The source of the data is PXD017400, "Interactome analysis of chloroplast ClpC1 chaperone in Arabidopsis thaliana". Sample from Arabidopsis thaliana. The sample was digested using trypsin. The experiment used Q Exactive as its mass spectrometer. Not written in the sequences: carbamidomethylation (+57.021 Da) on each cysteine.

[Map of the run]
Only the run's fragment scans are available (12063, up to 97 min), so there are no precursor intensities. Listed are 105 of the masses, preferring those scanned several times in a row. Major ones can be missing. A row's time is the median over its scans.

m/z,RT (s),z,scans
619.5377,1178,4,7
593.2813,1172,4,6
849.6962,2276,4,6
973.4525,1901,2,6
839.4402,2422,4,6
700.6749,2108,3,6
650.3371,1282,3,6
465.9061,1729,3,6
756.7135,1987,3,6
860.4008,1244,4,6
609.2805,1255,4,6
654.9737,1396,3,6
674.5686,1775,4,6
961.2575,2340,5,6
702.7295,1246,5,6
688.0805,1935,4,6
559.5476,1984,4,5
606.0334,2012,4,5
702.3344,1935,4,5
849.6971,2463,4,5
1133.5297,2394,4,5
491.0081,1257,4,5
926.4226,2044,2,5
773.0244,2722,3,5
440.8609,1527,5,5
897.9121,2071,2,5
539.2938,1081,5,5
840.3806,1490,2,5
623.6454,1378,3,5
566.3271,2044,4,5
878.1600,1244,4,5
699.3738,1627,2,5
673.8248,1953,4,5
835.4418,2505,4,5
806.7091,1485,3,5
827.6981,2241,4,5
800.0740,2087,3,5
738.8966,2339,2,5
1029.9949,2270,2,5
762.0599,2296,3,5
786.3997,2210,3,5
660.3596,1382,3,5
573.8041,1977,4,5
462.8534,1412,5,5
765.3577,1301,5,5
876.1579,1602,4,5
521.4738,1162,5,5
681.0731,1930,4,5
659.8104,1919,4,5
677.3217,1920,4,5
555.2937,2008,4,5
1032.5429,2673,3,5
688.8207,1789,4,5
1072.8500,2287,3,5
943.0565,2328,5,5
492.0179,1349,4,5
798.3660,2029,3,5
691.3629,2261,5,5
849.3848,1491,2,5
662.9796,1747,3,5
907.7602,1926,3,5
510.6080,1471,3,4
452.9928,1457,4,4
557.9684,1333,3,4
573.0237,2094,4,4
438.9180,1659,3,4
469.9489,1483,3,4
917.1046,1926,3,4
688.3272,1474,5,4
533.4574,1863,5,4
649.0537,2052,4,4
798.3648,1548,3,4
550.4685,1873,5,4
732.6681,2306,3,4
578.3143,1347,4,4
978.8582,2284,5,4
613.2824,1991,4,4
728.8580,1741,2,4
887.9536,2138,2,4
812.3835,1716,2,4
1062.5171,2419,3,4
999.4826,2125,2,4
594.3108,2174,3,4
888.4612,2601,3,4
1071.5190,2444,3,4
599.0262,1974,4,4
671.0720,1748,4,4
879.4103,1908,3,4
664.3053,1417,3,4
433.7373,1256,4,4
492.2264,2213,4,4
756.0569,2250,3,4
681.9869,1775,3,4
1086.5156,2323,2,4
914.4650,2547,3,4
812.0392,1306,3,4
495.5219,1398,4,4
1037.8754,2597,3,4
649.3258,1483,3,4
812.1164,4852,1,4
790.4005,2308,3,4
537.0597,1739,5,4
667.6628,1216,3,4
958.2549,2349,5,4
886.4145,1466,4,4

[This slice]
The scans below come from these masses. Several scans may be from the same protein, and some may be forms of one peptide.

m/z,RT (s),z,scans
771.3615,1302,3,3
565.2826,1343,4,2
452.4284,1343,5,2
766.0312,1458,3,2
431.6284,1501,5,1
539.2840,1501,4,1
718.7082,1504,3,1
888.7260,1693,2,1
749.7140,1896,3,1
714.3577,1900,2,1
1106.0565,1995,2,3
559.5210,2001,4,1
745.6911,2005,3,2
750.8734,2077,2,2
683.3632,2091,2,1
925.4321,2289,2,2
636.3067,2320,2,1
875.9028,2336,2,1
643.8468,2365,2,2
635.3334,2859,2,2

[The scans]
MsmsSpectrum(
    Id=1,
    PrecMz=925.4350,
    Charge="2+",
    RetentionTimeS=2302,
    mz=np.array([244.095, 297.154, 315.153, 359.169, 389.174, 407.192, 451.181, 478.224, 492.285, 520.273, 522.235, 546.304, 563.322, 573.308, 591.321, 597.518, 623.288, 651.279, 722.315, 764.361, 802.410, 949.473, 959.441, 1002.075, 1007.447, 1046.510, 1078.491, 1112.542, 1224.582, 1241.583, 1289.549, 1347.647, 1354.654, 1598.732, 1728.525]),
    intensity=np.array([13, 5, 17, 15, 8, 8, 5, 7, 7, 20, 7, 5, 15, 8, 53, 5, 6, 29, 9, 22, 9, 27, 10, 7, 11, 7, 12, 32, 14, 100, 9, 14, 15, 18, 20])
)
Peaks accounted for: 407.192 is b3; 520.273 is b4; 591.321 is b5; 802.410 is b7; 949.473 is b8; 1112.542 is b9; 1241.583 is b10; 1354.654 is b11; 573.308 is b5-H2O; 492.285 is a4; 563.322 is a5; 359.169 is PNF internal; 522.235 is PNFY internal; 651.279 is PNFYE internal; 764.361 is PNFYEI internal
Putative peptide: KDYIAPNFYEIQDAY (0.99)

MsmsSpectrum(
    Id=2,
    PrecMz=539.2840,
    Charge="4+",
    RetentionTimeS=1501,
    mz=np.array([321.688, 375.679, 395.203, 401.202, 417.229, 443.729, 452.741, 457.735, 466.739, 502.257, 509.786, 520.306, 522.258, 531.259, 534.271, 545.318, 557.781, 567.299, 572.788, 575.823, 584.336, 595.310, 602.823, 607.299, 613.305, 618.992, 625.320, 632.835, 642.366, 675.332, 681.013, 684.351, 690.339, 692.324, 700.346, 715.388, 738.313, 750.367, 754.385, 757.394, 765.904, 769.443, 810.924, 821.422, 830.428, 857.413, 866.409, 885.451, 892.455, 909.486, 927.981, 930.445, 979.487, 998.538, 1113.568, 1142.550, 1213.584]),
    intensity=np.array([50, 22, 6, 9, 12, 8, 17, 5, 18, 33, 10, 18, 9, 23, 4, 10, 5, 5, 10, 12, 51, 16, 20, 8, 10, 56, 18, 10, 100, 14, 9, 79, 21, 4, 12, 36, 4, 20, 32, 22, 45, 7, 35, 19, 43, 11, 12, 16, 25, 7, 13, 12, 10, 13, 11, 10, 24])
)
Peaks accounted for: 545.318 is y4; 642.366 is y5; 321.688 is y5 2+; 757.394 is y6; 885.451 is y7; 998.538 is y8; 1113.568 is y9; 690.339 is y11 2+; 754.385 is y12 2+; 810.924 is y13 2+; 892.455 is y14 2+; 595.310 is y14 3+; 927.981 is y15 2+; 618.992 is y15 3+; 681.013 is y16 3+; 534.271 is b4; 452.741 is b7 2+; 395.203 is KEH internal
Putative peptide: IWAYIKEHDLQDPQNKR (0.99)

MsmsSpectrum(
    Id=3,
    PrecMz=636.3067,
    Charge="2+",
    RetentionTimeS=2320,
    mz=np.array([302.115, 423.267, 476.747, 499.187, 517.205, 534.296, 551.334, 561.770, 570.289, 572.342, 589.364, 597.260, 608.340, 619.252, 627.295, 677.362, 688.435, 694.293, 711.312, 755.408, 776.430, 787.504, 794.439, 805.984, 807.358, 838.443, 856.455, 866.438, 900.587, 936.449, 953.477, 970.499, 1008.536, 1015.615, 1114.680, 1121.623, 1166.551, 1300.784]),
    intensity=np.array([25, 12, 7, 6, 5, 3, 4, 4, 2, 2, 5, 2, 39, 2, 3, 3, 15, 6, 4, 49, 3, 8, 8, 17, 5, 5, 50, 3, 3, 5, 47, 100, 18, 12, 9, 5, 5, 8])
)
Peaks accounted for: 608.340 is y5; 755.408 is y6; 856.455 is y7; 970.499 is y8; 302.115 is b2; 517.205 is b4; 534.296 is y4-NH3; 838.443 is y7-H2O; 953.477 is y8-NH3; 476.747 is y8-H2O 2+; 499.187 is b4-H2O; 627.295 is precursor-H2O 2+
Putative peptide: DWNTFGQYLK (0.99)
Probably co-isolated: VPTPNVSVVDLVVQVSKK (3+, m/z 636.71): 589.364 is y5; 688.435 is y6; 787.504 is y7; 794.439 is b8; 900.587 is y8; 1008.536 is b10; 1015.615 is y9; 1114.680 is y10; 1121.623 is b11; 1300.784 is y12

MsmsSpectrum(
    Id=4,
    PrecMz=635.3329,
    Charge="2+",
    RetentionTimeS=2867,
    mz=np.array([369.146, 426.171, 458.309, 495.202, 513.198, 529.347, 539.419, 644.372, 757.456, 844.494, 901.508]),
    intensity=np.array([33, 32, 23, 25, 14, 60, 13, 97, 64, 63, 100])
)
Peaks accounted for: 458.309 is y4; 529.347 is y5; 644.372 is y6; 757.456 is y7; 844.494 is y8; 901.508 is y9; 426.171 is b4; 495.202 is b5-H2O
Putative peptide: (pyro)-QAWGSLDALIGR (0.99)

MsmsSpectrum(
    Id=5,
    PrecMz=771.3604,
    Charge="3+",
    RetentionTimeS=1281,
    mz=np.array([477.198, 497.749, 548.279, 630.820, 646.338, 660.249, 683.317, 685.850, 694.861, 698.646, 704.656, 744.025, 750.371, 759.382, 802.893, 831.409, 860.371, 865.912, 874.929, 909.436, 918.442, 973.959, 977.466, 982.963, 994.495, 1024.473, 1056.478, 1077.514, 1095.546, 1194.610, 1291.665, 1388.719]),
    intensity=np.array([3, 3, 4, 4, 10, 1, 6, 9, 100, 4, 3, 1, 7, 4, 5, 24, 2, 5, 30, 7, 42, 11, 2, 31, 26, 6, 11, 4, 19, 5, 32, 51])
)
Peaks accounted for: 994.495 is y8; 497.749 is y8 2+; 1095.546 is y9; 548.279 is y9 2+; 1194.610 is y10; 1291.665 is y11; 646.338 is y11 2+; 1388.719 is y12; 694.861 is y12 2+; 759.382 is y13 2+; 802.893 is y14 2+; 831.409 is y15 2+; 874.929 is y16 2+; 918.442 is y17 2+; 982.963 is y18 2+; 1056.478 is y19 2+; 704.656 is y19 3+; 477.198 is b4; 977.466 is y8-NH3; 685.850 is y12-H2O 2+; 750.371 is y13-H2O 2+; 865.912 is y16-H2O 2+; 909.436 is y17-H2O 2+; 973.959 is y18-H2O 2+
Putative peptide: SLM(ox)ESSGSEPPVTPSRYESQK (0.99)

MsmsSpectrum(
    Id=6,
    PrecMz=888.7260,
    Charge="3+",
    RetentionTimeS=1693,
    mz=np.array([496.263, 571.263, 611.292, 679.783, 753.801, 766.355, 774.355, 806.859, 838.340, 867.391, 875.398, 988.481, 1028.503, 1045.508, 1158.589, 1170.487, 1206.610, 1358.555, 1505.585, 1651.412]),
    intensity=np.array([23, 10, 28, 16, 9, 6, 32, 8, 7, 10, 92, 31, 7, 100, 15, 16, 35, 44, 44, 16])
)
Peaks accounted for: 496.263 is y4; 611.292 is y5; 774.355 is y6; 875.398 is y7; 988.481 is y8; 1045.508 is y9; 1158.589 is y10; 1358.555 is b11; 679.783 is b11 2+; 1505.585 is b12; 838.340 is b14 2+
Putative peptide: STDFQERESYDM(ox)LGITYDSHPR isolated at M+1 (0.90)

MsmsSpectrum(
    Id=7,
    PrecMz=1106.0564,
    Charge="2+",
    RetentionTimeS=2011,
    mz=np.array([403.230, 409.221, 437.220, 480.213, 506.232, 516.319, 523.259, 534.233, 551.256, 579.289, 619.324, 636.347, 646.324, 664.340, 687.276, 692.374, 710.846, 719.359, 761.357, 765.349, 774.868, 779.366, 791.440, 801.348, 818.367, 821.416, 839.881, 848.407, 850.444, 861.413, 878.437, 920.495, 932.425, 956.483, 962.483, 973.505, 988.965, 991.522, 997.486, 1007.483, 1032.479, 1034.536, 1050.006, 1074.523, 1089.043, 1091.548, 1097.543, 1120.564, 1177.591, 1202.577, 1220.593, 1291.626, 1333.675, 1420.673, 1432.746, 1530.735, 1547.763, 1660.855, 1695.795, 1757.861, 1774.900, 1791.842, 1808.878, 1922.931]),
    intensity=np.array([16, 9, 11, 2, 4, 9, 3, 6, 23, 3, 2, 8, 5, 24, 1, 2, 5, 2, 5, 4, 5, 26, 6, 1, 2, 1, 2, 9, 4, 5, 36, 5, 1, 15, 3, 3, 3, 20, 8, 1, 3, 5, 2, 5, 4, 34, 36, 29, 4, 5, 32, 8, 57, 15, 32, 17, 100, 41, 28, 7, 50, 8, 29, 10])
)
Peaks accounted for: 403.230 is y4; 516.319 is y5; 791.440 is y7; 920.495 is y8; 1034.536 is y9; 1091.548 is y10; 1220.593 is y11; 1333.675 is y12; 1432.746 is y13; 1547.763 is y14; 1660.855 is y15; 1774.900 is y16; 956.483 is y17 2+; 437.220 is b4; 551.256 is b5; 664.340 is b6; 779.366 is b7; 878.437 is b8; 991.522 is b9; 1120.564 is b10; 1177.591 is b11; 1291.626 is b12; 646.324 is b12 2+; 1420.673 is b13; 710.846 is b13 2+; 774.868 is b14 2+; 1695.795 is b15; 848.407 is b15 2+; 1808.878 is b16; 1922.931 is b17; 997.486 is b18 2+; 1074.523 is y10-NH3; 1202.577 is y11-H2O; 1757.861 is y16-NH3; 534.233 is b5-NH3; 761.357 is b7-H2O; 861.413 is b8-NH3; 973.505 is b9-H2O; 1530.735 is b14-H2O; 839.881 is b15-NH3 2+; 1791.842 is b16-NH3; 988.965 is b18-NH3 2+; 409.221 is a4; 636.347 is a6; 850.444 is a8; 1097.543 is precursor-NH3 2+
Putative peptide: LGEHNIDVLEGNEQFINAAK (0.99)

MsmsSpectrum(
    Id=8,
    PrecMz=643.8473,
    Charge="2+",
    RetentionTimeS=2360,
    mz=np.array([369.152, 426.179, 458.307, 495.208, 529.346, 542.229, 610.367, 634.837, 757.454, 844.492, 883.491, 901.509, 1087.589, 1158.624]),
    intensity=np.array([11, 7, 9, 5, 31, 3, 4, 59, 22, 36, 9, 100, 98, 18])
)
Relative to scan 4, the neutral mass is about 17.03 Da heavier. Recurring here: scan 4's y4, y5, y7, y8 and y9.
Peaks accounted for: 458.307 is y4; 529.346 is y5; 757.454 is y7; 844.492 is y8; 901.509 is y9; 1087.589 is y10; 1158.624 is y11; 883.491 is y9-H2O; 369.152 is b3-NH3; 426.179 is b4-NH3; 634.837 is precursor-H2O 2+
Putative peptide: QAWGSLDALIGR (0.99)

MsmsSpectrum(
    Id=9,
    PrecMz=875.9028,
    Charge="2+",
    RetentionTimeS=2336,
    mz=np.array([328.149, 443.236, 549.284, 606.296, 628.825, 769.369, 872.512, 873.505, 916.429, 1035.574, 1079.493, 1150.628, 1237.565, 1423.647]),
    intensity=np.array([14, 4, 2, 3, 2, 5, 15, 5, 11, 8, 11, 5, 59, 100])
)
Peaks accounted for: 443.236 is y5; 606.296 is y6; 769.369 is y7; 916.429 is y8; 1079.493 is y9; 1237.565 is y11; 1423.647 is y12
Putative peptide: NNVWGTYFYYGGPGR (0.99)

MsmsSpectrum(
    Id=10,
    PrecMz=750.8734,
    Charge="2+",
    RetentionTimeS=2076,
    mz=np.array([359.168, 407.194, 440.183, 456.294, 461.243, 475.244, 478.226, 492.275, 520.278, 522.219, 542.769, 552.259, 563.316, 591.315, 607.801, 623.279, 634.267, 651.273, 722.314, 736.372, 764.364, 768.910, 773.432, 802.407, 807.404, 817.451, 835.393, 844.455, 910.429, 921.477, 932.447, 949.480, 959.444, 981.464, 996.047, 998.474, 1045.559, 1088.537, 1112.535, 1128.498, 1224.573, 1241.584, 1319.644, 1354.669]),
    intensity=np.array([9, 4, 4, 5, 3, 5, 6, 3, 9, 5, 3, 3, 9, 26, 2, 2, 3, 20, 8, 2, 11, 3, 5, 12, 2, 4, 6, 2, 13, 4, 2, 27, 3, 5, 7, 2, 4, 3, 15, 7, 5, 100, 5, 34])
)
Compared with scan 1, the neutral mass is about 349.12 Da lighter. Recurring here: scan 1's b3, b4, b5, b7, b8, b9, b10 and b11.
Peaks accounted for: 552.259 is y4; 910.429 is y7; 981.464 is y8; 407.194 is b3; 520.278 is b4; 591.315 is b5; 802.407 is b7; 949.480 is b8; 475.244 is b8 2+; 1112.535 is b9; 1241.584 is b10; 1354.669 is b11; 932.447 is b8-NH3; 1224.573 is b10-NH3; 563.316 is a5; 440.183 is FYE internal; 651.273 is PNFYE internal; 764.364 is PNFYEI internal
Putative peptide: KDYIAPNFYEIQ (0.99)

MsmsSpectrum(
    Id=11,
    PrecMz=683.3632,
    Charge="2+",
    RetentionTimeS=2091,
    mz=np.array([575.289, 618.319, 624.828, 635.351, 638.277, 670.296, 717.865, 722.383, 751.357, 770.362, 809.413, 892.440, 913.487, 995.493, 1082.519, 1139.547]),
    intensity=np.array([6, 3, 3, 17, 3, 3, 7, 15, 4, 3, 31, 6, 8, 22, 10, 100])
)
Peaks accounted for: 635.351 is y5; 722.383 is y6; 809.413 is y7; 995.493 is y8; 1082.519 is y9; 1139.547 is y10; 618.319 is y5-NH3
Putative peptide: LIGSWSSPYSLR (0.99)

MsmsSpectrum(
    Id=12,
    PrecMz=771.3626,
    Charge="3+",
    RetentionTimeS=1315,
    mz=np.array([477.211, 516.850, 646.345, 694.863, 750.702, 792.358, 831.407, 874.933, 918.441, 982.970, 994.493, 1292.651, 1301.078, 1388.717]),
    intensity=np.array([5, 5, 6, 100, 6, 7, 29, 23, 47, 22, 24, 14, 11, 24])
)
Same precursor as scan 5. Recurring here: scan 5's y8, y11 2+, y12, y12 2+, y15 2+, y16 2+, y17 2+ and y18 2+.
Peaks accounted for: 994.493 is y8; 646.345 is y11 2+; 1388.717 is y12; 694.863 is y12 2+; 831.407 is y15 2+; 874.933 is y16 2+; 918.441 is y17 2+; 982.970 is y18 2+
Putative peptide: SLM(ox)ESSGSEPPVTPSRYESQK (0.90)

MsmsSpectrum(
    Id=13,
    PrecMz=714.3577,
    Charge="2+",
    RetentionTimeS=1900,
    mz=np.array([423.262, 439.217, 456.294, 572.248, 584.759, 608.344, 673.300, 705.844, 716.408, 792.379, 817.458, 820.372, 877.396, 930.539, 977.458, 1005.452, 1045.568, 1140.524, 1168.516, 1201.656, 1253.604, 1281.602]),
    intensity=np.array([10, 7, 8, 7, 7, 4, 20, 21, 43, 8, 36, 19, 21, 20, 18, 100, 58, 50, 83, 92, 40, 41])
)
Peaks accounted for: 423.262 is y3; 608.344 is y5; 572.248 is b4; 673.300 is b5; 820.372 is b6; 877.396 is b7; 1005.452 is b8; 1168.516 is b9; 584.759 is b9 2+; 1281.602 is b10; 1253.604 is y10-H2O; 792.379 is a6; 977.458 is a8; 1140.524 is a9; 705.844 is precursor-NH3 2+
Putative peptide: RDWNTFGQYLK (0.99)
Probably co-isolated: VQGVDITPYPIAR (2+, m/z 714.90): 456.294 is y4; 716.408 is y6; 817.458 is y7; 930.539 is y8; 1045.568 is y9; 1201.656 is y11

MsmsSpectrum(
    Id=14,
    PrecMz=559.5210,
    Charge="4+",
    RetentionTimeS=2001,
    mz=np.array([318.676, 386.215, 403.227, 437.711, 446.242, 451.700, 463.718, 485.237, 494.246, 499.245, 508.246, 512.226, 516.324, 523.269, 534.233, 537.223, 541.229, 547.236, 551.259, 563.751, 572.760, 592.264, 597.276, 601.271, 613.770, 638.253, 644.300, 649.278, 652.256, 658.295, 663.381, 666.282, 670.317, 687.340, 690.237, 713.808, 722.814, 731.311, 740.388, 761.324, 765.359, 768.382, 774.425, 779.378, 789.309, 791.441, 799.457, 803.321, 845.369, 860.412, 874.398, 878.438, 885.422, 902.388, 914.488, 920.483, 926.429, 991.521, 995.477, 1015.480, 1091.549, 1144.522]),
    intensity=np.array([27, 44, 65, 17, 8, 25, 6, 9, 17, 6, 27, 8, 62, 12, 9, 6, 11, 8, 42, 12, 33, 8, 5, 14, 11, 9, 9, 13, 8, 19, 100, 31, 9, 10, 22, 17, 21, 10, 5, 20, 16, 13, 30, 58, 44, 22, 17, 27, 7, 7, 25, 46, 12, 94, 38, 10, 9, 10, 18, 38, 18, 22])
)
Against scan 7, this peptide measures about 23.96 Da heavier. The peaks in common include scan 7's b5, y4, y7, y8 and y10. Shifted by that mass, divided by the ion's charge: scan 7's b7 to 803.321, b8 to 902.388, b9 to 1015.480, b10 to 1144.522, b12 2+ to 658.295.
Peaks accounted for: 403.227 is y4; 663.381 is y6; 791.441 is y7; 920.483 is y8; 1091.549 is y10; 551.259 is b5; 803.321 is b7; 902.388 is b8; 451.700 is b8 2+; 1015.480 is b9; 508.246 is b9 2+; 1144.522 is b10; 572.760 is b10 2+; 601.271 is b11 2+; 658.295 is b12 2+; 722.814 is b13 2+; 774.425 is y7-NH3; 534.233 is b5-NH3; 499.245 is b9-H2O 2+; 563.751 is b10-H2O 2+; 592.264 is b11-H2O 2+; 649.278 is b12-H2O 2+; 713.808 is b13-H2O 2+; 874.398 is a8; 446.242 is FINA internal
Putative peptide: LGEHNIDVLEGNEQFINAAK and an aluminium ion in place of three protons (+23.958 Da), position not fixed by the fragments (0.90)

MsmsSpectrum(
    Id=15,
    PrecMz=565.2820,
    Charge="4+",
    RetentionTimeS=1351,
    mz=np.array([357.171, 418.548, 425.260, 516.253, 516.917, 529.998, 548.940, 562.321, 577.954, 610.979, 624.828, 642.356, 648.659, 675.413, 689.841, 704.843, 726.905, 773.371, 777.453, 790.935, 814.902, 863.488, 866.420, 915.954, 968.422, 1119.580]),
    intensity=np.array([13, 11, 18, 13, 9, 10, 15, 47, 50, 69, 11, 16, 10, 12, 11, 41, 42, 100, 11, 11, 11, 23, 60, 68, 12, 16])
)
Peaks accounted for: 425.260 is y3; 562.321 is y4; 675.413 is y5; 863.488 is y7; 624.828 is y10 2+; 704.843 is y11 2+; 773.371 is y12 2+; 548.940 is y13 3+; 866.420 is y14 2+; 577.954 is y14 3+; 915.954 is y15 2+; 610.979 is y15 3+; 648.659 is y16 3+
Putative peptide: AGADIVSVHCEQQSTIHLHR (0.99)

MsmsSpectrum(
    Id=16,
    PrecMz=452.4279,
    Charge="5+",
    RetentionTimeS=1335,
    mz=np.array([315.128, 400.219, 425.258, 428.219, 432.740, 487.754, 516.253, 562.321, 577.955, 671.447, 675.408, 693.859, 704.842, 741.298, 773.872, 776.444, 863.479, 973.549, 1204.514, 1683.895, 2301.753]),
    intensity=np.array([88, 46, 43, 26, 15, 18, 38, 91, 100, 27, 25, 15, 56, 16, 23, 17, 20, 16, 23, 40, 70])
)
The same neutral mass as scan 15, at another charge and at about the same time. Recurring here: that scan's y3, y4, y5, y7, y11 2+ and y14 3+.
Peaks accounted for: 425.258 is y3; 562.321 is y4; 675.408 is y5; 776.444 is y6; 863.479 is y7; 704.842 is y11 2+; 577.955 is y14 3+; 315.128 is b4; 428.219 is b5; 973.549 is y8-H2O; 487.754 is y8-NH3 2+; 400.219 is a5
Putative peptide: AGADIVSVHCEQQSTIHLHR (0.90)

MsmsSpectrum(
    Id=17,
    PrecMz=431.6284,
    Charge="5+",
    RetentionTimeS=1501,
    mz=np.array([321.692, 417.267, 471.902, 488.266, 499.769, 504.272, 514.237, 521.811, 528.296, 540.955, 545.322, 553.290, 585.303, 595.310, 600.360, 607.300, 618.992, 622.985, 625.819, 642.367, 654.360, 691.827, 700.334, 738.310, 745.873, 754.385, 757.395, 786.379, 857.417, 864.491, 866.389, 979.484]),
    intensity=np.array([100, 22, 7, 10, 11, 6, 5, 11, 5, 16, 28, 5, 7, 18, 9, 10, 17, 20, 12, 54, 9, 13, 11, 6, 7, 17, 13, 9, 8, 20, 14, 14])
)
Same neutral mass as scan 2, in a different charge state and at about the same time. Shared peaks include that scan's y4, y5, y5 2+, y6, y12 2+, y14 3+ and y15 3+.
Peaks accounted for: 545.322 is y4; 642.367 is y5; 321.692 is y5 2+; 757.395 is y6; 499.769 is y8 2+; 625.819 is y10 2+; 754.385 is y12 2+; 540.955 is y13 3+; 595.310 is y14 3+; 618.992 is y15 3+; 528.296 is y4-NH3; 745.873 is y12-NH3 2+
Putative peptide: IWAYIKEHDLQDPQNKR (0.99)

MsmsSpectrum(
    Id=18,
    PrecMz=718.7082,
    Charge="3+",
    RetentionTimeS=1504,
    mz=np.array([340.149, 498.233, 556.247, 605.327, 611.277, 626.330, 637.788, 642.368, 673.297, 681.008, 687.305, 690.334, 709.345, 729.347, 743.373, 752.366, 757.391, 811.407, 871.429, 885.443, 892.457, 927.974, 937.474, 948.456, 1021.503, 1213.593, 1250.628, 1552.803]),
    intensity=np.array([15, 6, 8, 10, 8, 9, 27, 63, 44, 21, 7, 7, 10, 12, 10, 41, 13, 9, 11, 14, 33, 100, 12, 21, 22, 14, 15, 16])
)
Same neutral mass as scan 2, at another charge and at about the same time. The peaks in common include that scan's y5, y6, y7, y11 2+, y14 2+, y15 2+ and y16 3+.
Peaks accounted for: 642.368 is y5; 757.391 is y6; 885.443 is y7; 1250.628 is y10; 690.334 is y11 2+; 892.457 is y14 2+; 927.974 is y15 2+; 681.008 is y16 3+; 626.330 is b10-H2O 2+
Putative peptide: IWAYIKEHDLQDPQNKR (0.90)

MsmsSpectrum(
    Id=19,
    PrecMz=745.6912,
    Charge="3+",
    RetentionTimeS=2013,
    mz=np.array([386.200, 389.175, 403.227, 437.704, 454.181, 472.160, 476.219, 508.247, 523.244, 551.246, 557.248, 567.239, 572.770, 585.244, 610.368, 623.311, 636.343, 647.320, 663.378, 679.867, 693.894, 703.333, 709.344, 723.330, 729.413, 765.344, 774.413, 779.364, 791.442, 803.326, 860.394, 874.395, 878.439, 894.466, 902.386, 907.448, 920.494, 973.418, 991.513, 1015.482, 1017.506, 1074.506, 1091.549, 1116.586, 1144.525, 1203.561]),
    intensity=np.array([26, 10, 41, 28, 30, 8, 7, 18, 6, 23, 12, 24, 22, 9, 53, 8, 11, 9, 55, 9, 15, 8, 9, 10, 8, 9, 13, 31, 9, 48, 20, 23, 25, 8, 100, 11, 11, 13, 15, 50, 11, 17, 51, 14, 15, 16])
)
Peaks accounted for: 403.227 is y4; 663.378 is y6; 791.442 is y7; 920.494 is y8; 1091.549 is y10; 803.326 is b7; 902.386 is b8; 1015.482 is b9; 508.247 is b9 2+; 1144.525 is b10; 572.770 is b10 2+; 860.394 is b15 2+; 386.200 is y4-NH3; 774.413 is y7-NH3; 1017.506 is y9-NH3; 1074.506 is y10-NH3; 1203.561 is y11-NH3
Putative peptide: LGEHNIDVLEGNEQFINAAK with an aluminium ion in place of three protons (+23.958 Da); the site is not settled (0.40)

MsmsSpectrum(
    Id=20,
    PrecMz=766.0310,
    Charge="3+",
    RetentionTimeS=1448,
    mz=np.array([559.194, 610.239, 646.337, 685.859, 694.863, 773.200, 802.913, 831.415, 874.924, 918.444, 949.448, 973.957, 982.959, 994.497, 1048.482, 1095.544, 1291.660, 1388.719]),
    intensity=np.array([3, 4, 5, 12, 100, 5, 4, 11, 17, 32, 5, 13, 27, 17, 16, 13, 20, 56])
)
Relative to scan 5, this peptide measures about 15.99 Da lighter. The peaks in common include scan 5's y11, y11 2+, y12, y12 2+, y15 2+, y16 2+, y17 2+ and y18 2+. Moved by the same mass, divided by the ion's charge: scan 5's y19 2+ to 1048.482.
Peaks accounted for: 994.497 is y8; 1095.544 is y9; 1291.660 is y11; 646.337 is y11 2+; 1388.719 is y12; 694.863 is y12 2+; 831.415 is y15 2+; 874.924 is y16 2+; 918.444 is y17 2+; 982.959 is y18 2+; 1048.482 is y19 2+; 685.859 is y12-H2O 2+; 973.957 is y18-H2O 2+
Putative peptide: SLMESSGSEPPVTPSRYESQK (0.99)

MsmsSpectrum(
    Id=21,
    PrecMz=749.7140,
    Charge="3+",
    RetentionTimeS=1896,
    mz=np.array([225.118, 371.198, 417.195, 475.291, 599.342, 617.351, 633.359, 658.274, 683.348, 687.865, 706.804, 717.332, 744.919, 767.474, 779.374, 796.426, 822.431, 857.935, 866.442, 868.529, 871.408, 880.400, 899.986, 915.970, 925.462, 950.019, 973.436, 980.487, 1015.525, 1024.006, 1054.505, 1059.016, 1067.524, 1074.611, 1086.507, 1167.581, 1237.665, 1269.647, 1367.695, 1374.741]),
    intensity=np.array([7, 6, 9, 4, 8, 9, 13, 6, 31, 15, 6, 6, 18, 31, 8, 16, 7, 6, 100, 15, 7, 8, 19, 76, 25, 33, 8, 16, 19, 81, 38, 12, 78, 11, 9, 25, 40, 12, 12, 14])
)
Peaks accounted for: 617.351 is y5; 1074.611 is y9; 1237.665 is y10; 1374.741 is y11; 687.865 is y11 2+; 866.442 is y14 2+; 915.970 is y15 2+; 980.487 is y16 2+; 1024.006 is y17 2+; 1067.524 is y18 2+; 417.195 is b4; 599.342 is y5-H2O; 857.935 is y14-NH3 2+; 1059.016 is y18-NH3 2+; 871.408 is b15-H2O 2+
Putative peptide: LSSEVGWNHYDTIKELEVK (0.99)
Probably co-isolated: MPTLEEYGTNLTK (2+, m/z 748.87): 633.359 is y6; 925.462 is y8; 1054.505 is y9; 1167.581 is y10

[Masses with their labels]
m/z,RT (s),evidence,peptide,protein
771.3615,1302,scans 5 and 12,SLM(ox)ESSGSEPPVTPSRYESQK,LSH10
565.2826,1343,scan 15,AGADIVSVHCEQQSTIHLHR,RPE
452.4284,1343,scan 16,AGADIVSVHCEQQSTIHLHR,RPE
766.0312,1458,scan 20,SLMESSGSEPPVTPSRYESQK,LSH10
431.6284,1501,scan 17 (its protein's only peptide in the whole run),IWAYIKEHDLQDPQNKR,hypothetical protein (A0A178UX40) (rests on one peptide)
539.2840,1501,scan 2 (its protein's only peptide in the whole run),IWAYIKEHDLQDPQNKR,hypothetical protein (A0A178UX40) (rests on one peptide)
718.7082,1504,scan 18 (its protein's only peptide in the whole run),IWAYIKEHDLQDPQNKR,hypothetical protein (A0A178UX40) (rests on one peptide)
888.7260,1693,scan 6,STDFQERESYDM(ox)LGITYDSHPR isolated at M+1,ndhJ
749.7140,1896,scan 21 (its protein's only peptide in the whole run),LSSEVGWNHYDTIKELEVK,RPL13AB (rests on one peptide)
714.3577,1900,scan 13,RDWNTFGQYLK,LSH10
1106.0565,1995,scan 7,LGEHNIDVLEGNEQFINAAK,"Trypsin (P00761) of Sus scrofa, a contaminant"
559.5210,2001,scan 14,LGEHNIDVLEGNEQFINAAK with an aluminium ion in place of three protons (+23.958 Da); the site is not settled,"Trypsin (P00761) of Sus scrofa, a contaminant"
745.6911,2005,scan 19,LGEHNIDVLEGNEQFINAAK + an aluminium ion in place of three protons (+23.958 Da) (site open) (only a guess),"Trypsin (P00761) of Sus scrofa, a contaminant, if the peptide is right"
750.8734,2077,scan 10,KDYIAPNFYEIQ,ndhJ
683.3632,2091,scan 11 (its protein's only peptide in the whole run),LIGSWSSPYSLR,GSTU13 (rests on one peptide)
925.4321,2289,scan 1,KDYIAPNFYEIQDAY,ndhJ
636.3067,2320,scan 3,DWNTFGQYLK,LSH10
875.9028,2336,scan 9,NNVWGTYFYYGGPGR,Neprosin PEP catalytic domain-containing protein (A0A178UBH7)
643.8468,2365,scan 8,QAWGSLDALIGR,LSH10 (or a close relative)
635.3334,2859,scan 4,(pyro)-QAWGSLDALIGR,LSH10 (or a close relative)

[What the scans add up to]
- Scans 1, 6 and 10: 3 peptides of NAD(P)H-quinone oxidoreductase subunit J, chloroplastic (ndhJ, P56754). These scans cover residues 106-127 and 144-158 of its 158 residues.
- Scans 3, 4, 5, 8, 12, 13 and 20: 4 peptides of Protein LIGHT-DEPENDENT SHORT HYPOCOTYLS 10 (LSH10, Q9S7R3). These scans cover residues 10-30, 32-42 and 96-107 of its 177 residues. 1 of the peptides could also come from a close relative.